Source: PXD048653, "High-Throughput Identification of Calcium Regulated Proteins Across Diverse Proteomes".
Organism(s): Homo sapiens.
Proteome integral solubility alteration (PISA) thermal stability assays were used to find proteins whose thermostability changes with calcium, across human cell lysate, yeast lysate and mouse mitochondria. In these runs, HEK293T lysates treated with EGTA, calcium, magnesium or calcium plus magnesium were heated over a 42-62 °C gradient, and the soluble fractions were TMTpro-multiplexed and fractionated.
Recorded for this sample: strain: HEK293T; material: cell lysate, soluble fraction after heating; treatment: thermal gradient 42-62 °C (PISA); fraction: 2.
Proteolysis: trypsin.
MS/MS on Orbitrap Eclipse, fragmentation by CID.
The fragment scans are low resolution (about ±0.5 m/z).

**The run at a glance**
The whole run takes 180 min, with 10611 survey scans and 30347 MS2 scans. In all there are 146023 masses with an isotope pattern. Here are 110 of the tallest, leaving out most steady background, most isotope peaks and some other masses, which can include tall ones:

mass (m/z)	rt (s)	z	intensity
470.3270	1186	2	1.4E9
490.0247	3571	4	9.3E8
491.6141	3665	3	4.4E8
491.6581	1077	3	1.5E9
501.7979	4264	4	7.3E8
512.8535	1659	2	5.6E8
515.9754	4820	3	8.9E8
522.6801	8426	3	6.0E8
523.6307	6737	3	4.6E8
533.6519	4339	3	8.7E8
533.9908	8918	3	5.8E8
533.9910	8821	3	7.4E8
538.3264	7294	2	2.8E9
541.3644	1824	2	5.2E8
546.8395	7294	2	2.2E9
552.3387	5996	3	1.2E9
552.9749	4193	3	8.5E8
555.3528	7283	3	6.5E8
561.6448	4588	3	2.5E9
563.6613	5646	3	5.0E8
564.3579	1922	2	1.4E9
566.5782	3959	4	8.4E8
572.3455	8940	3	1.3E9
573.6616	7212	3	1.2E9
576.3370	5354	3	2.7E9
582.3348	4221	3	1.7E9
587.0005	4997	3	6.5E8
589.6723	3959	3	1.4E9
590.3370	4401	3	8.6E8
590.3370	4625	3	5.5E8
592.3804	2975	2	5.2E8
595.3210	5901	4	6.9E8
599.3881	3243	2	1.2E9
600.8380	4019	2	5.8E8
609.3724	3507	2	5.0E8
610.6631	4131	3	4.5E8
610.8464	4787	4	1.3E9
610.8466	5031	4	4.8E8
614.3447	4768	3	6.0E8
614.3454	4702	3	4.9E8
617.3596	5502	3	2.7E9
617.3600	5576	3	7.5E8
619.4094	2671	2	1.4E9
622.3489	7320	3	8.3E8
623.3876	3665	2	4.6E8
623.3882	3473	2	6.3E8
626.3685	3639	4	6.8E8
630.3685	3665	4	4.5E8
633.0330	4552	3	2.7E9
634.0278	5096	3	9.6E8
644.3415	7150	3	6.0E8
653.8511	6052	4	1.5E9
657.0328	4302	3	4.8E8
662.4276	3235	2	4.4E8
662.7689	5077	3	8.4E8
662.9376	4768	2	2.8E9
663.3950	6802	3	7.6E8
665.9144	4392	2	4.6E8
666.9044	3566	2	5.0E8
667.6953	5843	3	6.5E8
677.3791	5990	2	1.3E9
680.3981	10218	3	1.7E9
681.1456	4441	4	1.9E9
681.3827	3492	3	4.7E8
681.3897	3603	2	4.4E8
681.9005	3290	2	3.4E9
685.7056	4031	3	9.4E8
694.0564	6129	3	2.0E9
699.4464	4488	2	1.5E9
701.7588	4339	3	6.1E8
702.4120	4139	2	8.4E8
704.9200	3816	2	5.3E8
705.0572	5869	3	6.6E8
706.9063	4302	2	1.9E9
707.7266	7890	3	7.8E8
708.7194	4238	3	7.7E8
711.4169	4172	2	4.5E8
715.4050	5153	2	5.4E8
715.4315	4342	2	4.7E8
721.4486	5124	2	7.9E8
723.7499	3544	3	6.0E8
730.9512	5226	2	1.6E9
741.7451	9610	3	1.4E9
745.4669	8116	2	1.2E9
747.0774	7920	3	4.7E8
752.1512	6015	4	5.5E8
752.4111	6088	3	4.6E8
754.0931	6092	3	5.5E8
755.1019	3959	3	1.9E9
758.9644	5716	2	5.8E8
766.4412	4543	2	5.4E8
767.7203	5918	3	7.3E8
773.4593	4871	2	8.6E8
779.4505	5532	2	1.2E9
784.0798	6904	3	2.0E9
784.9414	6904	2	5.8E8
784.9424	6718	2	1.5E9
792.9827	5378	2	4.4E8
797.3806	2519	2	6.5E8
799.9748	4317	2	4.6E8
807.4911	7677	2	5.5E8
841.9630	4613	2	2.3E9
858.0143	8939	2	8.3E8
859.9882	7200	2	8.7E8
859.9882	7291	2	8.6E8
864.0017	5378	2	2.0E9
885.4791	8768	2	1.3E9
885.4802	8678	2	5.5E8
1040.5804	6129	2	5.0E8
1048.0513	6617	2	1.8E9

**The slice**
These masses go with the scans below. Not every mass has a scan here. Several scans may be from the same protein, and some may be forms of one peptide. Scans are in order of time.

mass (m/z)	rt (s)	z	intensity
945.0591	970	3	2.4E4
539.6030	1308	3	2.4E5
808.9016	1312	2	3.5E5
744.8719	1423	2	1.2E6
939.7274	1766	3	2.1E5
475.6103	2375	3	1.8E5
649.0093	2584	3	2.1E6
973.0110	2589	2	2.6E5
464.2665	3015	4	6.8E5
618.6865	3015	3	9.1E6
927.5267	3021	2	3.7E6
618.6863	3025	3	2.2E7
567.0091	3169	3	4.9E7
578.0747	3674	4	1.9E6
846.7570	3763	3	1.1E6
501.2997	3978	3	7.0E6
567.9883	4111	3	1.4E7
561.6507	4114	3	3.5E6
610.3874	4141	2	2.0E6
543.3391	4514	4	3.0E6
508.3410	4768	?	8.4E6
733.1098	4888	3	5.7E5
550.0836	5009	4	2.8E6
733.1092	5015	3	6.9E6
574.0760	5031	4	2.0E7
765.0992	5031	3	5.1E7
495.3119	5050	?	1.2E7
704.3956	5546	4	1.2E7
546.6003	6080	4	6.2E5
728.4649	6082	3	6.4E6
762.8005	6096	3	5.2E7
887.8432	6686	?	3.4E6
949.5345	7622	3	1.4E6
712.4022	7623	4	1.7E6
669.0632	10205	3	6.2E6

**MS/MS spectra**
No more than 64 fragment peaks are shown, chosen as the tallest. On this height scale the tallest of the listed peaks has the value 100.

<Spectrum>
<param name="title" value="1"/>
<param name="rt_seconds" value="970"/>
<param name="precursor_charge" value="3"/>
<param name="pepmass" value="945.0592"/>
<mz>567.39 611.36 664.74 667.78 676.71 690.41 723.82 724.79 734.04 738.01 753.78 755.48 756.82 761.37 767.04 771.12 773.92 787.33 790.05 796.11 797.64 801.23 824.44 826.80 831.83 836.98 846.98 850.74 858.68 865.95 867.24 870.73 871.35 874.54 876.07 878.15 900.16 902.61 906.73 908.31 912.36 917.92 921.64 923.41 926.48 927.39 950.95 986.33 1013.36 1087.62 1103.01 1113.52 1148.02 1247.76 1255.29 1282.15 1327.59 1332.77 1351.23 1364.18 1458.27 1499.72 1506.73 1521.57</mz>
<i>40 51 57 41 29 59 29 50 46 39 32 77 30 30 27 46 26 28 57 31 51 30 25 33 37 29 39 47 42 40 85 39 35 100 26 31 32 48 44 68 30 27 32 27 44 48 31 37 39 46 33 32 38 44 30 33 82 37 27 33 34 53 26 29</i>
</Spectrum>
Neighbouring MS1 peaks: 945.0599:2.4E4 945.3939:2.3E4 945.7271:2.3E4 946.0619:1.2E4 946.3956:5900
Labelled peaks: 567.39 b2, 611.36 y2, 753.78 y11^2, 755.48 y4, 761.37 b4-NH3, 1087.62 y7, 1247.76 y8, 1327.59 b9, 1499.72 b11, 1506.73 y11
Interpretation: (tmtpro)-M(ox)DPNC(cam)SC(cam)AAGDSC(cam)TC(cam)AGSC(cam)K(tmtpro)
Reliability: high
From: Metallothionein-2 (MT2A, P02795)

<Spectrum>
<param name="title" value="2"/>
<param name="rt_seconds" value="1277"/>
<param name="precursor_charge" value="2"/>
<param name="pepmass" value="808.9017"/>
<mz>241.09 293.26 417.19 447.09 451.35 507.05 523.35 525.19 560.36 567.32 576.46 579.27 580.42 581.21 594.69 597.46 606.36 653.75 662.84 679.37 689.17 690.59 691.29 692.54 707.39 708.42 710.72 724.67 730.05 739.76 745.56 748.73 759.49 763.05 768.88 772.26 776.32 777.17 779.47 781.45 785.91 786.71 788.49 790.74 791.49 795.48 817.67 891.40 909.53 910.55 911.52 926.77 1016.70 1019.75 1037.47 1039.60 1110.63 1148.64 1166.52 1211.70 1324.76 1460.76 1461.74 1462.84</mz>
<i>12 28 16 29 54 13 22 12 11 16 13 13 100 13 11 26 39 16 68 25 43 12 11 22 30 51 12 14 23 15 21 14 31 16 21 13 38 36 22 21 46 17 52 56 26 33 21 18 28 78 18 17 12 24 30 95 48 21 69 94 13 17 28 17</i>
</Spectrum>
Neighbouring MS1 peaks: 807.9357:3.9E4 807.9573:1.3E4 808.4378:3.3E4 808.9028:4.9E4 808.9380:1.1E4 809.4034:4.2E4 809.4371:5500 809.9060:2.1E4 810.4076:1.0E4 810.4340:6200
Labelled peaks: 293.26 b2, 451.35 y1, 560.36 b5-H2O, 580.42 y2, 606.36 y8^2, 662.84 y9^2, 679.37 a6, 707.39 b6, 708.42 y3, 795.48 y4, 891.40 b8-H2O, 909.53 b8, 910.55 y5, 911.52 y5 M+1, 1037.47 b9, 1039.60 y6, 1110.63 y7, 1166.52 b10, 1211.70 y8, 1324.76 y9
Interpretation: YEITAEDSQEK(tmtpro)
Reliability: high
From: Phosphorylated adapter RNA export protein (PHAX, Q9H814)

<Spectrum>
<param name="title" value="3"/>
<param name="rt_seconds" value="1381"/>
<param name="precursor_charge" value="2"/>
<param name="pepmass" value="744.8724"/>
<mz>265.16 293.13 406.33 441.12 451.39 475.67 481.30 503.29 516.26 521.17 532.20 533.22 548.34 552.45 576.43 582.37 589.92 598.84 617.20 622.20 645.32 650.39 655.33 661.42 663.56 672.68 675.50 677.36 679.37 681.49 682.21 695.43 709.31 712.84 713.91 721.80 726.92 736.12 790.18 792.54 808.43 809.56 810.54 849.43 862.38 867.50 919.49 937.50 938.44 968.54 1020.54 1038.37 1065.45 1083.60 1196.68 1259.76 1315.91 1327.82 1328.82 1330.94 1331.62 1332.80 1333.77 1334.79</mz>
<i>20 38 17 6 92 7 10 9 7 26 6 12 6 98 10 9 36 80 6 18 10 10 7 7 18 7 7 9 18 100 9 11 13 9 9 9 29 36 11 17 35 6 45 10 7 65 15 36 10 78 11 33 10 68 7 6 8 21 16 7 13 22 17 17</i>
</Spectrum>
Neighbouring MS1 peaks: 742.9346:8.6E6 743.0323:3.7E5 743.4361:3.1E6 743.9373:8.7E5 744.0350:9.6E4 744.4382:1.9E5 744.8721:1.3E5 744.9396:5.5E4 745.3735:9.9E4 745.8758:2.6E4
Labelled peaks: 265.16 a2, 293.13 b2, 406.33 b3, 451.39 y1, 503.29 b4-H2O, 521.17 b4, 552.45 y2, 598.84 y8^2, 622.20 b5, 661.42 b6-H2O, 663.56 y9^2, 679.37 b6, 681.49 y3, 736.12 precursor-H2O^2, 792.54 y4-H2O, 808.43 b7, 809.56 b7 M+1, 810.54 y4, 849.43 y5-H2O, 867.50 y5, 919.49 b8-H2O, 937.50 b8, 938.44 b8 M+1, 968.54 y6, 1020.54 b9-H2O, 1038.37 b9, 1083.60 y7, 1196.68 y8
Interpretation: YEIDTGEETK(tmtpro)
Reliability: high
From: Heat shock 70 kDa protein 14 (HSPA14, Q0VDF9)

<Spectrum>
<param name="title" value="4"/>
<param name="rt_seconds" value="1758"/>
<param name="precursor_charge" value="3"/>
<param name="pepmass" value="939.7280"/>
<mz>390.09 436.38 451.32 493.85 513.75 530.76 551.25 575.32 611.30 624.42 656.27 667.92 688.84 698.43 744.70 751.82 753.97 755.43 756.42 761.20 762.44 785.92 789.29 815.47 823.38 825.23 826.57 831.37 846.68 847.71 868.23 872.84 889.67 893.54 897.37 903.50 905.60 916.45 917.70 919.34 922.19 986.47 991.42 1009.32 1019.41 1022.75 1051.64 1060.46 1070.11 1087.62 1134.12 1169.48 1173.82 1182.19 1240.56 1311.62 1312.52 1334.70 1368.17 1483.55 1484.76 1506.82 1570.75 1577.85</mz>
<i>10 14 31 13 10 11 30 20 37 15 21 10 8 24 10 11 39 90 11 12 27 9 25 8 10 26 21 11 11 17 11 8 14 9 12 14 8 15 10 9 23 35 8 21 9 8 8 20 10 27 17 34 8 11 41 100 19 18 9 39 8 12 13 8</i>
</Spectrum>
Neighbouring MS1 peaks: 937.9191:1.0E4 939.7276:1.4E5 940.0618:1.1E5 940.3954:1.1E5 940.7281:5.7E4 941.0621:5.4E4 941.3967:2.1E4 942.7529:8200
Compared with scan 1, the neutral mass is about 15.99 Da lighter. The peaks in common include that scan's y2, y4, y7, y11 and y11^2. Shifted by that mass: that scan's b2 to 551.25, b9 to 1311.62, b11 to 1483.55.
Labelled peaks: 436.38 b1, 451.32 y1, 493.85 y6^2, 551.25 b2, 611.30 y2, 624.42 y8^2, 667.92 y9^2, 698.43 y3, 753.97 y11^2, 755.43 y4, 756.42 y4 M+1, 762.44 b4, 785.92 b12^2, 789.29 y12^2, 825.23 y13^2, 826.57 y5, 916.45 b14^2, 986.47 y6, 991.42 b6-H2O, 1009.32 b6, 1022.75 b16-H2O^2, 1051.64 b17-H2O^2, 1060.46 b17^2, 1087.62 y7, 1134.12 y18^2, 1169.48 b7, 1240.56 b8, 1311.62 b9, 1312.52 b9 M+1, 1334.70 y9, 1483.55 b11, 1506.82 y11, 1570.75 b12, 1577.85 y12
Interpretation: (tmtpro)-MDPNC(cam)SC(cam)AAGDSC(cam)TC(cam)AGSC(cam)K(tmtpro)
Reliability: high
From: Metallothionein-2 (MT2A, P02795)

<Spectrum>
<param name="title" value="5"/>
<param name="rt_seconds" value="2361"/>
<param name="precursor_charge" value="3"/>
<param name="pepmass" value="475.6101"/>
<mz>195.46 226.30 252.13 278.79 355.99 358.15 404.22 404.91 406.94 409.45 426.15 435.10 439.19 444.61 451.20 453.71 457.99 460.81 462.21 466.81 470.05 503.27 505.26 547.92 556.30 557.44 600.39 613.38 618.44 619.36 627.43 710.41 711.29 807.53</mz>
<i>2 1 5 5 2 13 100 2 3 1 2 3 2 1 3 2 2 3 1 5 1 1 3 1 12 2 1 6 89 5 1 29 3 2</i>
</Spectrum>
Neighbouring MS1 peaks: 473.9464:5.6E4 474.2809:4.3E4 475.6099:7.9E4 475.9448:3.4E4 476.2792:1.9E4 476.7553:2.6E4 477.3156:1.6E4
Labelled peaks: 278.79 y6^2, 358.15 b4^2, 404.22 y9^2, 460.81 y10^2, 505.26 b2, 556.30 y6, 557.44 y6 M+1, 613.38 y7, 618.44 b3, 619.36 b3 M+1, 710.41 y8, 711.29 y8 M+1
Interpretation: (tmtpro)-AELPPGPGAVGR
Reliability: fairly high
From: Translation initiation factor eIF2B subunit delta (EIF2B4, Q9UI10)

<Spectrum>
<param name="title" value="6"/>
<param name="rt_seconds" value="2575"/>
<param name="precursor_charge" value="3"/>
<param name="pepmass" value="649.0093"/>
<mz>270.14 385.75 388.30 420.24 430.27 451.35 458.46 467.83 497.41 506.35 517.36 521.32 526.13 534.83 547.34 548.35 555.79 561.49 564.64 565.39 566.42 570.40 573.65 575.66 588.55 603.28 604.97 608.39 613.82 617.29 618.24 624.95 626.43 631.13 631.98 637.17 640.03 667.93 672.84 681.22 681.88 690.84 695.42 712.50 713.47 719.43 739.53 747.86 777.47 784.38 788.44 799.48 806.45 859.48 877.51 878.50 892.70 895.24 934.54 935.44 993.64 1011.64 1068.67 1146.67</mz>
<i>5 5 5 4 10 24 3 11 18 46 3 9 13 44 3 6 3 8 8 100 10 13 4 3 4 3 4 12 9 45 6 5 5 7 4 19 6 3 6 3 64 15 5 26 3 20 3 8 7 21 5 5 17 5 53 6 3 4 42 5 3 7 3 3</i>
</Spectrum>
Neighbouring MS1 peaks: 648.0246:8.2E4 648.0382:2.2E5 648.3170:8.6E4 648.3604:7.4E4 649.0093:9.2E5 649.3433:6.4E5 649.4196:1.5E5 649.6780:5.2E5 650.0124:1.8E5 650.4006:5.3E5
Labelled peaks: 420.24 b1, 430.27 b6-H2O^2, 451.35 y1, 467.83 b7^2, 497.41 y6-H2O^2, 506.35 y6^2, 521.32 b2, 534.83 y7^2, 547.34 y2-H2O, 548.35 y2-NH3, 565.39 y2, 566.42 y2 M+1, 570.40 y8^2, 608.39 b10-H2O^2, 613.82 y9^2, 617.29 b10^2, 681.88 b11-H2O^2, 690.84 b11^2, 695.42 y3-NH3, 712.50 y3, 713.47 y3 M+1, 719.43 b4, 747.86 b12^2, 788.44 b5-H2O, 799.48 y4, 806.45 b5, 859.48 b6-H2O, 877.51 b6, 878.50 b6 M+1, 934.54 b7, 935.44 b7 M+1, 1011.64 y6, 1068.67 y7, 1146.67 b9
Interpretation: (tmtpro)-DTPTSAGPN(deam)SFNK(tmtpro)
Reliability: fairly high
From: PEST proteolytic signal-containing nuclear protein (PCNP, Q8WW12)

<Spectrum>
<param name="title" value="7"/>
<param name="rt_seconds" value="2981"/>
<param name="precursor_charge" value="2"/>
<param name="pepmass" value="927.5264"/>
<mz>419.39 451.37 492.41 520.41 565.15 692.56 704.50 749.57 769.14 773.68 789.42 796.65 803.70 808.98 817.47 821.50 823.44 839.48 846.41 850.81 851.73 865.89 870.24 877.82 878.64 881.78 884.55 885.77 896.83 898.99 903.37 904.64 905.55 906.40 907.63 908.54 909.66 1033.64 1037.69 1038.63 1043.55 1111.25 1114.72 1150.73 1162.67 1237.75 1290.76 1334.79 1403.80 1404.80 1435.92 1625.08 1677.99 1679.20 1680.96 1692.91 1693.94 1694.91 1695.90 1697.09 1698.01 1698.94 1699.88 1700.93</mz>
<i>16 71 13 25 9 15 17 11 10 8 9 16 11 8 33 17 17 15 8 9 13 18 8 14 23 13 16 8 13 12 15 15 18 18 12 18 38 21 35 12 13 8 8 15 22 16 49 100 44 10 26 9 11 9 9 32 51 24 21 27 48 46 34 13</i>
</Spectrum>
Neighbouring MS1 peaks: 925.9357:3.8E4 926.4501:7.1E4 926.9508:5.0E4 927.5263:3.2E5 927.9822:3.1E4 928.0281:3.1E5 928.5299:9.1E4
Labelled peaks: 419.39 b1, 451.37 y1, 492.41 a2, 520.41 b2, 692.56 y3, 704.50 b4, 817.47 b5, 821.50 y4, 904.64 b6, 1033.64 b7, 1037.69 y6, 1038.63 y6 M+1, 1150.73 y7, 1162.67 b8, 1237.75 y8, 1290.76 b9, 1334.79 y9, 1403.80 b10, 1404.80 b10 M+1, 1435.92 y10
Interpretation: (tmtpro)-NTPSISEEQIK(tmtpro)
Reliability: high
From: Phosphorylated adapter RNA export protein (PHAX, Q9H814)

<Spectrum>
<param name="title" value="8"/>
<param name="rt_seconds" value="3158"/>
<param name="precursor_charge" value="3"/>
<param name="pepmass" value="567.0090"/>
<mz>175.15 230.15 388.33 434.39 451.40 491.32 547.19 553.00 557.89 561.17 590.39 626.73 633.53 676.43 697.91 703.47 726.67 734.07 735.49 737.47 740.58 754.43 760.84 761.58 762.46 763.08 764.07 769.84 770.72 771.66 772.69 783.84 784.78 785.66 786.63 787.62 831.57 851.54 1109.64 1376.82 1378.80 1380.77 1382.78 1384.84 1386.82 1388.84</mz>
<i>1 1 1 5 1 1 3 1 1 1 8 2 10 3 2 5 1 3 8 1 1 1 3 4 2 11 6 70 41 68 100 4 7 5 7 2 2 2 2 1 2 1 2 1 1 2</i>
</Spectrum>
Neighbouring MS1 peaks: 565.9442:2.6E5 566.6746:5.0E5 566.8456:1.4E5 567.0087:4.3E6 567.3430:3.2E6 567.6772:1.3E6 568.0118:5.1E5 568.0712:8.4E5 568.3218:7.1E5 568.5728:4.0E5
Labelled peaks: 434.39 b1, 590.39 b3, 633.53 y8^2, 703.47 b4, 763.08 b8^2, 831.57 b5
Interpretation: (tmtpro)-EGVIQNFK(tmtpro)R
Reliability: fairly high
From: Afadin (AFDN, P55196)

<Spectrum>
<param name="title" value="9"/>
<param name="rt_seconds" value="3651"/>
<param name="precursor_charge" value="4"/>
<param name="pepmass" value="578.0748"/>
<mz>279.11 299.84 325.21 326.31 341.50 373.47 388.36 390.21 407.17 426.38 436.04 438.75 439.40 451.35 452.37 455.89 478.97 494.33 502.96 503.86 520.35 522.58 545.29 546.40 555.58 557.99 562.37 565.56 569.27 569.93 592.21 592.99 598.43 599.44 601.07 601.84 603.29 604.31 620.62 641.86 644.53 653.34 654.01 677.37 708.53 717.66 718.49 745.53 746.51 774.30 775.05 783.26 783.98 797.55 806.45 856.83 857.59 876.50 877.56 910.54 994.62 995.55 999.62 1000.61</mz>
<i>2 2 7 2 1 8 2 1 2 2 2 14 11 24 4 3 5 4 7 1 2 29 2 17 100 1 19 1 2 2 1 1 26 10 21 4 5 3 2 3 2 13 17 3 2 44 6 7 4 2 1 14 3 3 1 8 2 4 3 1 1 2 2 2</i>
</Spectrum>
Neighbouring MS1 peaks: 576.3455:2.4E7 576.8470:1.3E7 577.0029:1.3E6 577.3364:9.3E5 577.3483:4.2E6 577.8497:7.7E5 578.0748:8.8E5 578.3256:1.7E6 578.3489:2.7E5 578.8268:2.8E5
Labelled peaks: 299.84 y2^2, 373.47 y3^2, 438.75 y4^2, 451.35 y1, 452.37 y1 M+1, 502.96 y5^2, 555.58 b4^2, 598.43 y2, 599.44 y2 M+1, 601.07 y7^2, 653.34 b6^2, 677.37 b3, 717.66 b7^2, 745.53 y3, 746.51 y3 M+1, 783.26 b8^2, 876.50 y4, 877.56 y4 M+1
Interpretation: (tmtpro)-NEEK(tmtpro)PVQMM(ox)FK(tmtpro)
Reliability: high
From: Serpin B6 (SERPINB6, P35237)

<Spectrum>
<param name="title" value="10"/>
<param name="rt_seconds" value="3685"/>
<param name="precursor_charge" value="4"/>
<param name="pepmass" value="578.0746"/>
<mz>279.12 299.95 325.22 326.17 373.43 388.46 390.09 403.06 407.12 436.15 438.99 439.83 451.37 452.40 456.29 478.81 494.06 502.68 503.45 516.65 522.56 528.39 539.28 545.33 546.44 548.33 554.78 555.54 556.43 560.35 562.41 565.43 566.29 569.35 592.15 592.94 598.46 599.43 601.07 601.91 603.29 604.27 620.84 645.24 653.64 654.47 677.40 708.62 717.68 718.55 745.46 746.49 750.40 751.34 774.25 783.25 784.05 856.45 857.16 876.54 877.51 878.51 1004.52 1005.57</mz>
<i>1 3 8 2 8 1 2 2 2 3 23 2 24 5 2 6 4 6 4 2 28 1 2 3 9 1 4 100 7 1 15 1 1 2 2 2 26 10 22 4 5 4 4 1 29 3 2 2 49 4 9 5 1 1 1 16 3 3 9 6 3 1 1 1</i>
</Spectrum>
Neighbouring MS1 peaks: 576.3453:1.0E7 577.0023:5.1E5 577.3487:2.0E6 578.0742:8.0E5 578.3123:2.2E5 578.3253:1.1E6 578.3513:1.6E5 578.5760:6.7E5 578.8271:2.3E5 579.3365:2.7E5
Same precursor as scan 9. The peaks in common include that scan's y1, y2, y2^2, y3, y3^2, y4, y4^2 and y7^2.
Labelled peaks: 299.95 y2^2, 373.43 y3^2, 438.99 y4^2, 451.37 y1, 452.40 y1 M+1, 555.54 b4^2, 598.46 y2, 599.43 y2 M+1, 601.07 y7^2, 653.64 b6^2, 717.68 b7^2, 745.46 y3, 746.49 y3 M+1, 783.25 b8^2, 856.45 b9^2, 876.54 y4, 877.51 y4 M+1
Interpretation: (tmtpro)-NEEK(tmtpro)PVQMM(ox)FK(tmtpro)
Reliability: high
From: Serpin B6 (SERPINB6, P35237)

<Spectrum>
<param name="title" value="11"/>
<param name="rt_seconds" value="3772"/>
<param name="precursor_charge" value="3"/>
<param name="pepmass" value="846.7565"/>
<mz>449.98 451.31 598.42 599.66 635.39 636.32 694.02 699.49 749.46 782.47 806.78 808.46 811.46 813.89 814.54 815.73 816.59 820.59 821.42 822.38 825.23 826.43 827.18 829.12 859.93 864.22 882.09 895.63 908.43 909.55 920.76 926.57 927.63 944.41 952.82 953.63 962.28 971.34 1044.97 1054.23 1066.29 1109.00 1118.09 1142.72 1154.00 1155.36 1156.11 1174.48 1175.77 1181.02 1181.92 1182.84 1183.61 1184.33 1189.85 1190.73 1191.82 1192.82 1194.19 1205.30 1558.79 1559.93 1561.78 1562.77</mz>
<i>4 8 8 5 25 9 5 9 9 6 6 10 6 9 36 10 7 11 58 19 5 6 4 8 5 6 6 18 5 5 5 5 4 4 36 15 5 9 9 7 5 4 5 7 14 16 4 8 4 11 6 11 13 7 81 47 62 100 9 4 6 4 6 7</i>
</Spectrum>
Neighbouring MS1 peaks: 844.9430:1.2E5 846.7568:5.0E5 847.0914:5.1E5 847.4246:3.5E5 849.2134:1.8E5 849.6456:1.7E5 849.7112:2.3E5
Labelled peaks: 451.31 y1, 598.42 y2, 635.39 b3, 636.32 b3 M+1, 699.49 y3, 821.42 b5, 822.38 b5 M+1, 908.43 b6, 926.57 y5, 952.82 y16^2, 971.34 b17^2, 1044.97 b18^2, 1174.48 y7
Interpretation: (tmtpro)-SQDADSPGSSGAPENLTFK(tmtpro) and a sodium ion in place of a proton (+21.982 Da), position not fixed by the fragments
Reliability: low
From: Afadin (AFDN, P55196), if the peptide is right

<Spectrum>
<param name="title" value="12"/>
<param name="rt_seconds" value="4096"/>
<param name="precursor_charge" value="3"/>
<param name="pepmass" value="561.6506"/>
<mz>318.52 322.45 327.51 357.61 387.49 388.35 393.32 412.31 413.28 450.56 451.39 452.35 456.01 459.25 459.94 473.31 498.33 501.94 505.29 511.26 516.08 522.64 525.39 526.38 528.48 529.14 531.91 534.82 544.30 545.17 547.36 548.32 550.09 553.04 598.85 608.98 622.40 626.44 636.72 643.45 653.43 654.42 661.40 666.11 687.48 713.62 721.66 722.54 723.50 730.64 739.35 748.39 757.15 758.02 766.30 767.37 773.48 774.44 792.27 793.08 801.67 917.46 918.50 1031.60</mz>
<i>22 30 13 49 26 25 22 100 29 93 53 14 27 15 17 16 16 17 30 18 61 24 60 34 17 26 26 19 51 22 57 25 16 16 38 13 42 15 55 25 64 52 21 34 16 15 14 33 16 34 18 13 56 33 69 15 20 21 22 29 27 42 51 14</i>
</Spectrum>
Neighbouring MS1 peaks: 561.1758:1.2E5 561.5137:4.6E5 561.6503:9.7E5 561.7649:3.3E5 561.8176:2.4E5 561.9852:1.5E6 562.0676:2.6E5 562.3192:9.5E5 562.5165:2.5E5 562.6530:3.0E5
Labelled peaks: 327.51 y6^2, 412.31 y4, 413.28 y4 M+1, 456.01 y9^2, 459.25 b6^2, 516.08 b7^2, 525.39 y5, 547.36 b2, 548.32 b2 M+1, 626.44 b3-H2O, 636.72 b9^2, 653.43 y6, 773.48 b4, 917.46 b6
Interpretation: (tmtpro)-ELPESGIQLGT(-h2o)PR
Reliability: fairly high
From: Translation initiation factor eIF2B subunit delta (EIF2B4, Q9UI10)

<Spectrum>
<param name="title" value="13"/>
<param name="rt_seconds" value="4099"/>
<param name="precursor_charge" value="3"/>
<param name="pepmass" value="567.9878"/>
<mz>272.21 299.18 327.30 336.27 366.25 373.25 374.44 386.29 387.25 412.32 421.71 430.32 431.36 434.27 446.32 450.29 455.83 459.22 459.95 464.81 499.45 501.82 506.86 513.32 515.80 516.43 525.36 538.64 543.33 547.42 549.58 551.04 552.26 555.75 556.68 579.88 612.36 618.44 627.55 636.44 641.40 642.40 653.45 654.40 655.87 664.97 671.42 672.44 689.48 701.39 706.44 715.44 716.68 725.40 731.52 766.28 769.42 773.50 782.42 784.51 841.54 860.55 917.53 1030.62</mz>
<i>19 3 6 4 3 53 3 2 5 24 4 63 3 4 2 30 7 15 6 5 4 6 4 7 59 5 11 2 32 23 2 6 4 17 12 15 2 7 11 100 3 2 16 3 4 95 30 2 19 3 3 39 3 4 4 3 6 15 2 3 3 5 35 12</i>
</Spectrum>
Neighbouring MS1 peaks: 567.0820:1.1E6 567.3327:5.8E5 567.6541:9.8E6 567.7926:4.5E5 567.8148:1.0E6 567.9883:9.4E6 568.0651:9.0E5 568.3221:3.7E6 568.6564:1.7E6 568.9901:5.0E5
Labelled peaks: 272.21 y2, 336.27 y6^2, 373.25 y3, 374.44 y3 M+1, 412.32 y8-H2O^2 or y4-H2O, 430.32 y4, 431.36 y4 M+1, 434.27 b1, 450.29 b6-H2O^2, 459.22 b6^2, 464.81 y9^2, 515.80 b7^2, 525.36 y5-H2O, 543.33 y5, 547.42 b2, 579.88 b8^2, 627.55 b9-H2O^2, 636.44 b9^2, 653.45 y6-H2O, 664.97 b10^2, 671.42 y6, 672.44 y6 M+1, 715.44 b11^2, 773.50 b4, 784.51 y7, 841.54 y8, 860.55 b5, 917.53 b6, 1030.62 b7
Interpretation: (tmtpro)-ELPESGIQLGTPR via the M+1 peak
Reliability: high
From: Translation initiation factor eIF2B subunit delta (EIF2B4, Q9UI10)

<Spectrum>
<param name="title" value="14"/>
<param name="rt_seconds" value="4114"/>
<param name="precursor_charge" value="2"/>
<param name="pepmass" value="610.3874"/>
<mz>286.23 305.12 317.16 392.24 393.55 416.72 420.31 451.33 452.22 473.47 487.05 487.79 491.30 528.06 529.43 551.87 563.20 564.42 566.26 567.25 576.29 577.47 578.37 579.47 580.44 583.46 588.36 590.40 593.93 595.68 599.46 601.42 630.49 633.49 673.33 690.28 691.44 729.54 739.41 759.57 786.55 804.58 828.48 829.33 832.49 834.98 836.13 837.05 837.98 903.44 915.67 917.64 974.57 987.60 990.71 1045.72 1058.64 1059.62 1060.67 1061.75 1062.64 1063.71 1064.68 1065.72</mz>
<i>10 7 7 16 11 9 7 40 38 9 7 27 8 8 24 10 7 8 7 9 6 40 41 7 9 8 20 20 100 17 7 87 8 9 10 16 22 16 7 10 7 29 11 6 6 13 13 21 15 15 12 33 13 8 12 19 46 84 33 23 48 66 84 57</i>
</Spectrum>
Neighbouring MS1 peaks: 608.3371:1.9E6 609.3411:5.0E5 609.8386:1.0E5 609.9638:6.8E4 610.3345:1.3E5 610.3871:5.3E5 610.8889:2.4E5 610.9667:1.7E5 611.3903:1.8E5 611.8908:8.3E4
Labelled peaks: 286.23 y2-NH3, 392.24 b1, 491.30 b2, 529.43 y4, 590.40 b3, 601.42 precursor-H2O^2, 630.49 y5, 691.44 b4, 729.54 y6, 786.55 b5-H2O, 804.58 b5, 828.48 y7, 829.33 y7 M+1, 917.64 b6, 1045.72 b7
Interpretation: (tmtpro)-SVVTLLQR
Reliability: high
From: Bifunctional peptidase and arginyl-hydroxylase JMJD5 (KDM8, Q8N371)

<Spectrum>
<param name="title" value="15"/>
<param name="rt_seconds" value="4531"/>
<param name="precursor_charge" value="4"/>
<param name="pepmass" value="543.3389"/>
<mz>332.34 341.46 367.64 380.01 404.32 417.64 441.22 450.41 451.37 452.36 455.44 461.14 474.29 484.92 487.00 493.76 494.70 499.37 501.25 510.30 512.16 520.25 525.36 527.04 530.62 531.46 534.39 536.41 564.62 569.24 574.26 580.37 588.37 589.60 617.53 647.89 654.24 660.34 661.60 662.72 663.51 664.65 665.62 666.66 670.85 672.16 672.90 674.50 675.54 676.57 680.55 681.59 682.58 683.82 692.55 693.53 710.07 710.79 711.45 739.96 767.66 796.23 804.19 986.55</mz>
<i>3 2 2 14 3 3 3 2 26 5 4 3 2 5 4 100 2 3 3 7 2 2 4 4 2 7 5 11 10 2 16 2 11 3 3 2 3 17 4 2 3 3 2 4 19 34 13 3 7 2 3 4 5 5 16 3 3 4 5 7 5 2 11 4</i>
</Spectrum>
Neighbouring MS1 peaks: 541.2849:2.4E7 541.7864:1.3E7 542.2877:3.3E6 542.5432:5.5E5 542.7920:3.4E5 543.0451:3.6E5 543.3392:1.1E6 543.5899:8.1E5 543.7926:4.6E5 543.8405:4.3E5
Labelled peaks: 451.37 y1, 452.36 y1 M+1, 493.76 b7^3, 536.41 b8^3, 564.62 y2, 574.26 b9^3, 692.55 y3, 693.53 y3 M+1, 804.19 b8^2
Interpretation: (tmtpro)-RK(tmtpro)EDLLDQLK(tmtpro)
Reliability: fairly high
From: NF-kappa-B-repressing factor (NKRF, O15226)

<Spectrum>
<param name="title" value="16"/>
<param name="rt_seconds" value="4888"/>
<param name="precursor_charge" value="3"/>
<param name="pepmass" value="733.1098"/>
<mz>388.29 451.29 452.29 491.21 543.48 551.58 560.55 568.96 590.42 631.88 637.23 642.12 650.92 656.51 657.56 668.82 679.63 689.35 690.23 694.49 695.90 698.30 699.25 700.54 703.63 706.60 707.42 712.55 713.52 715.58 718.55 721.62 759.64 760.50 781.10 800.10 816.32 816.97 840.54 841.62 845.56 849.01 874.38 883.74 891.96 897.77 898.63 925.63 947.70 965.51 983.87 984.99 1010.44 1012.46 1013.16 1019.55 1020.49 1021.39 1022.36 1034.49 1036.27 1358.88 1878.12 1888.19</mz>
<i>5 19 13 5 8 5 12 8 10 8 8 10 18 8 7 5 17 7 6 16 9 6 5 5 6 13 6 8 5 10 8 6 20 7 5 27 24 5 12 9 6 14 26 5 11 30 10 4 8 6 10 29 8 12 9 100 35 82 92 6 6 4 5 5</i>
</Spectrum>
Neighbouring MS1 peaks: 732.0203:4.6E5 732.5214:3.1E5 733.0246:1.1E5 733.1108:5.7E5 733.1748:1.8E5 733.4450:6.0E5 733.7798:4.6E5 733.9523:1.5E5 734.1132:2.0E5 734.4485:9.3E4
Labelled peaks: 451.29 y1, 543.48 y4^2, 642.12 y6-H2O^2, 650.92 y6^2, 656.51 b3, 679.63 y7^2, 840.54 b5, 874.38 b11^2, 883.74 y2, 897.77 b6, 898.63 b6 M+1, 984.99 y3
Interpretation: (tmtpro)-FGFAIGSQTTK(tmtpro)K(tmtpro)
Reliability: high
From: PEST proteolytic signal-containing nuclear protein (PCNP, Q8WW12)

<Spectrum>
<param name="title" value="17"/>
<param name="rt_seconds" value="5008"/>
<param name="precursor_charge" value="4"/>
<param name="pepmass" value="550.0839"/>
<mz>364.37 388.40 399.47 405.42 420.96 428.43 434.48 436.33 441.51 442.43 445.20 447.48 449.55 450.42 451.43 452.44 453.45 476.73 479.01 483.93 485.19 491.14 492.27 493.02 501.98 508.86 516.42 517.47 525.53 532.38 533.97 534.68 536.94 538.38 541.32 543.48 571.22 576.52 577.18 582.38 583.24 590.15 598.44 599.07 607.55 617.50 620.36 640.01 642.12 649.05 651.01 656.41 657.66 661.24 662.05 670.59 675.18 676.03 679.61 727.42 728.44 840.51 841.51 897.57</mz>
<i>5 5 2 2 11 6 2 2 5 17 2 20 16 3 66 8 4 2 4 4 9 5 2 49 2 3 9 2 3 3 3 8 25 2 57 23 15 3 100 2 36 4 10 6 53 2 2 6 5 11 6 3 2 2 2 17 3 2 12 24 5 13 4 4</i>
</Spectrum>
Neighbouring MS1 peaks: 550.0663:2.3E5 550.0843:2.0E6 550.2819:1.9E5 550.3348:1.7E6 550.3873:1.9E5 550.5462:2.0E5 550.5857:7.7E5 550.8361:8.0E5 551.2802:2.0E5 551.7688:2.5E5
Same neutral mass as scan 16, at another charge, but 2 min later. Shared peaks include that scan's b3, b5, b6, y1, y4^2, y6^2 and y7^2.
Labelled peaks: 420.96 b5^2, 442.43 y2^2, 449.55 b6^2, 451.43 y1, 493.02 b7^2, 543.48 y4^2, 607.55 b9^2, 649.05 b10-H2O^2, 651.01 y6^2, 656.41 b3, 670.59 y7-H2O^2, 679.61 y7^2, 727.42 b4, 728.44 b4 M+1, 840.51 b5, 841.51 b5 M+1, 897.57 b6
Interpretation: (tmtpro)-FGFAIGSQTTK(tmtpro)K(tmtpro)
Reliability: high
From: PEST proteolytic signal-containing nuclear protein (PCNP, Q8WW12)

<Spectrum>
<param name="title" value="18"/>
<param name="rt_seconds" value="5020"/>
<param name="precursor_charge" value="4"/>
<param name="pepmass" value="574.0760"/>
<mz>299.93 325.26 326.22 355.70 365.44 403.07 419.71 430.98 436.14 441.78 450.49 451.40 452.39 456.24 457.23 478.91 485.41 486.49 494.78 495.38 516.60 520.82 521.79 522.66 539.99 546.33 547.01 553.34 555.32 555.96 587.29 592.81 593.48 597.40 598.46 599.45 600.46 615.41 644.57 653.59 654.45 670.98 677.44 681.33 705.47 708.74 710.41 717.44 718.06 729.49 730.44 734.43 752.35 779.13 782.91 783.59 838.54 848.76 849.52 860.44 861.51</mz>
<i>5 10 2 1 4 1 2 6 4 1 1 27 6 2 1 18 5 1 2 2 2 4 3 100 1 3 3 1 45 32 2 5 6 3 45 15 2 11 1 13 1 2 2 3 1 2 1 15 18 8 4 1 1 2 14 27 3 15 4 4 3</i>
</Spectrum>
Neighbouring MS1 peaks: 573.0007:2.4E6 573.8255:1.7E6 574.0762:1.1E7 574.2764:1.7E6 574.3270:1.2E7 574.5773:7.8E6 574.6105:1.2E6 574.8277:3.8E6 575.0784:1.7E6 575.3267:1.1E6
Relative to scan 10, this peptide measures about 15.99 Da lighter. Recurring here: that scan's b4^2, b6^2, b7^2, b8^2, y1 and y2. Moved by the same mass, divided by the ion's charge: that scan's b9^2 to 848.76, y3 to 729.49, y4 to 860.44, y7^2 to 592.81.
Labelled peaks: 451.40 y1, 452.39 y1 M+1, 494.78 y5^2, 555.32 b4^2, 592.81 y7^2, 598.46 y2, 599.45 y2 M+1, 653.59 b6^2, 717.44 b7^2, 729.49 y3, 730.44 y3 M+1, 782.91 b8^2, 848.76 b9^2, 860.44 y4, 861.51 y4 M+1
Interpretation: (tmtpro)-NEEK(tmtpro)PVQMMFK(tmtpro)
Reliability: high
From: Serpin B6 (SERPINB6, P35237)

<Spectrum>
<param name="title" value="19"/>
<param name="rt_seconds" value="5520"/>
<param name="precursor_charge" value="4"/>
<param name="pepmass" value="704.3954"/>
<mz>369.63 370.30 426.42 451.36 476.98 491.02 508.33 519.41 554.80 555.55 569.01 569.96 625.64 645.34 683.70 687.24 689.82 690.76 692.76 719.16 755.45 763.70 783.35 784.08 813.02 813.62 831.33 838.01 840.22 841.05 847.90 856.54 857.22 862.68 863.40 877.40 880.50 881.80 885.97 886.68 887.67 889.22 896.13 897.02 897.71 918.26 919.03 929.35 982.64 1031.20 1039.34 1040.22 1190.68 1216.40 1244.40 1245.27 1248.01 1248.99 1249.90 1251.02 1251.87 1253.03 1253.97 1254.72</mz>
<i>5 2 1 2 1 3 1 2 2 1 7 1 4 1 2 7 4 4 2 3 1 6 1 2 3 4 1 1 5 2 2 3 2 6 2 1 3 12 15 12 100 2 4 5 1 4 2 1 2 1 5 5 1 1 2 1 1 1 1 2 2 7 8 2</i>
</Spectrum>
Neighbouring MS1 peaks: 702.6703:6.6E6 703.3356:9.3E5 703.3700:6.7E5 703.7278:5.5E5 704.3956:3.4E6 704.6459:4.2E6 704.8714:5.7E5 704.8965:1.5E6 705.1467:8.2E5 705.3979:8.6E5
Labelled peaks: 491.02 b3^2, 519.41 b4^2, 569.01 b5^2, 625.64 b6^2, 719.16 y9^2, 763.70 b8^2, 813.02 b9^2, 840.22 y11^2, 856.54 b10^2, 918.26 y13^2
Interpretation: (tmtpro)-K(tmtpro)NEGVIEFVSYSDMK(tmtpro)R
Reliability: high
From: Serine/arginine-rich splicing factor 4 (SRSF4, Q08170)

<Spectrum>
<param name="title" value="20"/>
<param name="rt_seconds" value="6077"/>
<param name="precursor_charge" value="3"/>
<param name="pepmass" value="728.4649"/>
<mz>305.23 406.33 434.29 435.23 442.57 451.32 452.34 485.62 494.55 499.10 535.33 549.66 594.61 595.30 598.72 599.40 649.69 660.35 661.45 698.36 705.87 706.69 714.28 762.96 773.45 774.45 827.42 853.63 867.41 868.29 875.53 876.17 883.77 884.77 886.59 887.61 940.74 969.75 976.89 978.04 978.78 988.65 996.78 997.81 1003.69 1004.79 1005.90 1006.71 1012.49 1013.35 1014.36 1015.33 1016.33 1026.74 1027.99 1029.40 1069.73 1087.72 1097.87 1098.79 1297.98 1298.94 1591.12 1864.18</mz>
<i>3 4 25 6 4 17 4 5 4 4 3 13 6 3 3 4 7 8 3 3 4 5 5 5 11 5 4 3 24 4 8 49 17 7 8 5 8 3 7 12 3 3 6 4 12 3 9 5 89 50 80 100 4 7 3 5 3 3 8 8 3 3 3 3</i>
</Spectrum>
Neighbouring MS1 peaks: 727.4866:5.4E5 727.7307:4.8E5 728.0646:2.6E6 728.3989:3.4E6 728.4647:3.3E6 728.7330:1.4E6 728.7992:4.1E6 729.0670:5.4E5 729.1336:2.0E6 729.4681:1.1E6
Labelled peaks: 406.33 a1, 434.29 b1, 435.23 b1 M+1, 442.57 y2^2, 451.32 y1, 452.34 y1 M+1, 494.55 b6^2, 499.10 y3^2, 549.66 y4^2, 594.61 b8^2, 649.69 y6^2, 660.35 b3, 661.45 b3 M+1, 773.45 b4, 774.45 b4 M+1, 867.41 b10^2, 875.53 y10^2, 883.77 y2, 884.77 y2 M+1, 886.59 b5, 887.61 b5 M+1, 978.78 y3-H2O, 996.78 y3, 997.81 y3 M+1, 1097.87 y4, 1297.98 y6
Interpretation: (tmtpro)-EPEIITVTLK(tmtpro)K(tmtpro)
Reliability: high
From: Afadin (AFDN, P55196)

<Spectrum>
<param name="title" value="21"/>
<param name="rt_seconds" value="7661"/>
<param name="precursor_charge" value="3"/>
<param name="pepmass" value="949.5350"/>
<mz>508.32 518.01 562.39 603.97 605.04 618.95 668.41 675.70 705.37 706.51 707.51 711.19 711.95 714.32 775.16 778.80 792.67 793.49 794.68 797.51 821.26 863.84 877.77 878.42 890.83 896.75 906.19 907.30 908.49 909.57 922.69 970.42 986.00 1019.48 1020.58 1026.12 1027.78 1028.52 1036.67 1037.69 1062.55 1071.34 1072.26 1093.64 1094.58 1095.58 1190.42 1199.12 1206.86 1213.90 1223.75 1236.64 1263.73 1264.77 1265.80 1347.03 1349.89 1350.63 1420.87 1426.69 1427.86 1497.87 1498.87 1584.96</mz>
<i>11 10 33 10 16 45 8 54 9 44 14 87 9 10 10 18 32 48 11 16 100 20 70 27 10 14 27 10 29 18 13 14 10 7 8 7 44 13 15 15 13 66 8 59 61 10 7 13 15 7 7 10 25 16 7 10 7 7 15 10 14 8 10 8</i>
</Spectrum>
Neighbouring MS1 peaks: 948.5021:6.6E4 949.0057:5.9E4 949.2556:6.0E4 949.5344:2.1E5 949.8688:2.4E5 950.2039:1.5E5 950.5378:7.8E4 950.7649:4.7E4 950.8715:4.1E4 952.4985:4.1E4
Labelled peaks: 508.32 y2, 562.39 b8^2, 603.97 y9^2, 618.95 b9^2, 668.41 b3, 675.70 b10^2, 706.51 y4, 707.51 y4 M+1, 711.19 b11^2, 714.32 y11^2, 792.67 b12^2, 793.49 y5, 794.68 y5 M+1, 797.51 b4, 821.26 b13^2, 877.77 b14^2, 906.19 b15^2, 908.49 y6, 909.57 y6 M+1, 970.42 b16^2, 1019.48 y7-NH3, 1027.78 b17^2, 1036.67 y7, 1071.34 b18^2, 1093.64 y8, 1199.12 b21^2, 1236.64 b9, 1263.73 y10, 1264.77 y10 M+1, 1349.89 b10, 1420.87 b11, 1426.69 y11, 1497.87 y12
Interpretation: (tmtpro)-LIHEPSAALLAYGIGQDSPTGK(tmtpro)
Reliability: high
From: Heat shock 70 kDa protein 14 (HSPA14, Q0VDF9)

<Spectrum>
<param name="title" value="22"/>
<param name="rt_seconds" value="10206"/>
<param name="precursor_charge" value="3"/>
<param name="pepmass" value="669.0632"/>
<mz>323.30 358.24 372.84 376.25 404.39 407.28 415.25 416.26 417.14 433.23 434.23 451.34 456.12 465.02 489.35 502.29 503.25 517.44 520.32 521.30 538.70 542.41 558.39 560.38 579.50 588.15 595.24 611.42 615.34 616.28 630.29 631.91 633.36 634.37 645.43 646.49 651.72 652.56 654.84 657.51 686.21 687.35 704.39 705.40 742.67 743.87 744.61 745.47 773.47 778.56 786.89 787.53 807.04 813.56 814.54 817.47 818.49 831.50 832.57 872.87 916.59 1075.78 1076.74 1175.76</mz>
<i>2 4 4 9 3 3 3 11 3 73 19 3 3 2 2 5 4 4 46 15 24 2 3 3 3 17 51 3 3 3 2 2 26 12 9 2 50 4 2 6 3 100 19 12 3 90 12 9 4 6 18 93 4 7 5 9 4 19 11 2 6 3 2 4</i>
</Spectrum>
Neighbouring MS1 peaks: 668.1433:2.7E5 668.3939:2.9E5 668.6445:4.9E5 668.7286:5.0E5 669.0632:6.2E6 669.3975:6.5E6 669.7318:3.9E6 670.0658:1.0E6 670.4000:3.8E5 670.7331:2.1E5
Labelled peaks: 358.24 y3-H2O, 376.25 y3, 404.39 b1, 415.25 y4-H2O, 416.26 y4-NH3 or b5^2, 433.23 y4, 434.23 y4 M+1, 489.35 a2, 502.29 y5-H2O, 517.44 b2, 520.32 y5, 521.30 y5 M+1, 588.15 y11^2, 595.24 b8^2, 615.34 y6-H2O, 633.36 y6, 634.37 y6 M+1, 645.43 b3, 646.49 b3 M+1, 651.72 b9^2, 687.35 b10^2 or y7-NH3, 704.39 y7, 743.87 b11^2, 744.61 b4, 786.89 b12^2, 813.56 b5-H2O, 817.47 y8, 818.49 y8 M+1, 831.50 b5, 832.57 b5 M+1, 1075.78 b7, 1076.74 b7 M+1
Interpretation: (tmtpro)-VIQVSPFLLALSGNSR
Reliability: high
From: Ribonuclease P protein subunit p14 (RPP14, O95059)

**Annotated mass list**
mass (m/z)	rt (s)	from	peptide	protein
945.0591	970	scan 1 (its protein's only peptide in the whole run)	(tmtpro)-M(ox)DPNC(cam)SC(cam)AAGDSC(cam)TC(cam)AGSC(cam)K(tmtpro)	MT2A (rests on one peptide)
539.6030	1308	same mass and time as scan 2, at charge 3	YEITAEDSQEK(tmtpro)	PHAX
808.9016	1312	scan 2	YEITAEDSQEK(tmtpro)	PHAX
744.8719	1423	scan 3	YEIDTGEETK(tmtpro)	HSPA14
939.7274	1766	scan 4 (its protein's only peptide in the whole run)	(tmtpro)-MDPNC(cam)SC(cam)AAGDSC(cam)TC(cam)AGSC(cam)K(tmtpro)	MT2A (rests on one peptide)
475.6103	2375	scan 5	(tmtpro)-AELPPGPGAVGR	EIF2B4
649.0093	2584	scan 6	(tmtpro)-DTPTSAGPN(deam)SFNK(tmtpro)	PCNP
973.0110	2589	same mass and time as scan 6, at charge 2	(tmtpro)-DTPTSAGPN(deam)SFNK(tmtpro)	PCNP
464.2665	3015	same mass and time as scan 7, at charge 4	(tmtpro)-NTPSISEEQIK(tmtpro)	PHAX
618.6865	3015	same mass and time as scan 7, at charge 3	(tmtpro)-NTPSISEEQIK(tmtpro)	PHAX
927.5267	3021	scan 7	(tmtpro)-NTPSISEEQIK(tmtpro)	PHAX
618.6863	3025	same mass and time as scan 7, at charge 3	(tmtpro)-NTPSISEEQIK(tmtpro)	PHAX
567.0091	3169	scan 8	(tmtpro)-EGVIQNFK(tmtpro)R	AFDN
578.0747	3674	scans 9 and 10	(tmtpro)-NEEK(tmtpro)PVQMM(ox)FK(tmtpro)	SERPINB6
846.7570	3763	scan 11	(tmtpro)-SQDADSPGSSGAPENLTFK(tmtpro) and a sodium ion in place of a proton (+21.982 Da), position not fixed by the fragments (only a guess)	AFDN, if the peptide is right
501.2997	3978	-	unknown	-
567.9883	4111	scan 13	(tmtpro)-ELPESGIQLGTPR via the M+1 peak	EIF2B4
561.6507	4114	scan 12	(tmtpro)-ELPESGIQLGT(-h2o)PR	EIF2B4
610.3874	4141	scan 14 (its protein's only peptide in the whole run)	(tmtpro)-SVVTLLQR	KDM8 (rests on one peptide)
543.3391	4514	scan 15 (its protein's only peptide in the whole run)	(tmtpro)-RK(tmtpro)EDLLDQLK(tmtpro)	NKRF (rests on one peptide)
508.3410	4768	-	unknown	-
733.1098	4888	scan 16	(tmtpro)-FGFAIGSQTTK(tmtpro)K(tmtpro)	PCNP
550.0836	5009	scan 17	(tmtpro)-FGFAIGSQTTK(tmtpro)K(tmtpro)	PCNP
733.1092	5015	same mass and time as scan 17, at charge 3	(tmtpro)-FGFAIGSQTTK(tmtpro)K(tmtpro)	PCNP
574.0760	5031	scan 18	(tmtpro)-NEEK(tmtpro)PVQMMFK(tmtpro)	SERPINB6
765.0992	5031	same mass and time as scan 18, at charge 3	(tmtpro)-NEEK(tmtpro)PVQMMFK(tmtpro)	SERPINB6
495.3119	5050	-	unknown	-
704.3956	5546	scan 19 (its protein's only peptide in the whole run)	(tmtpro)-K(tmtpro)NEGVIEFVSYSDMK(tmtpro)R	SRSF4 (rests on one peptide)
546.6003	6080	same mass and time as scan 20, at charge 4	(tmtpro)-EPEIITVTLK(tmtpro)K(tmtpro)	AFDN
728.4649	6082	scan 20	(tmtpro)-EPEIITVTLK(tmtpro)K(tmtpro)	AFDN
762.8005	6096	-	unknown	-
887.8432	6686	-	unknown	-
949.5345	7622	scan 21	(tmtpro)-LIHEPSAALLAYGIGQDSPTGK(tmtpro)	HSPA14
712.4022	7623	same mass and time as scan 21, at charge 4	(tmtpro)-LIHEPSAALLAYGIGQDSPTGK(tmtpro)	HSPA14
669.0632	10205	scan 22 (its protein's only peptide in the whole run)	(tmtpro)-VIQVSPFLLALSGNSR	RPP14 (rests on one peptide)

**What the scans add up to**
- Scans 2 and 7: 2 peptides of Phosphorylated adapter RNA export protein (PHAX, Q9H814). These scans cover residues 219-229 and 295-305 of its 394 residues.
- Scans 3 and 21: 2 peptides of Heat shock 70 kDa protein 14 (HSPA14, Q0VDF9). These scans cover residues 100-109 and 169-190 of its 509 residues.
- Scans 5, 12 and 13: 2 peptides of Translation initiation factor eIF2B subunit delta (EIF2B4, Q9UI10). These scans cover residues 18-29 and 76-88 of its 523 residues.
- Scans 6, 16 and 17: 2 peptides of PEST proteolytic signal-containing nuclear protein (PCNP, Q8WW12). These scans cover residues 71-82 and 138-150 of its 178 residues.
- Scans 8 and 20: 2 peptides of Afadin (AFDN, P55196). These scans cover residues 151-159 and 1004-1014 of its 1824 residues. Scan 11 may belong here too.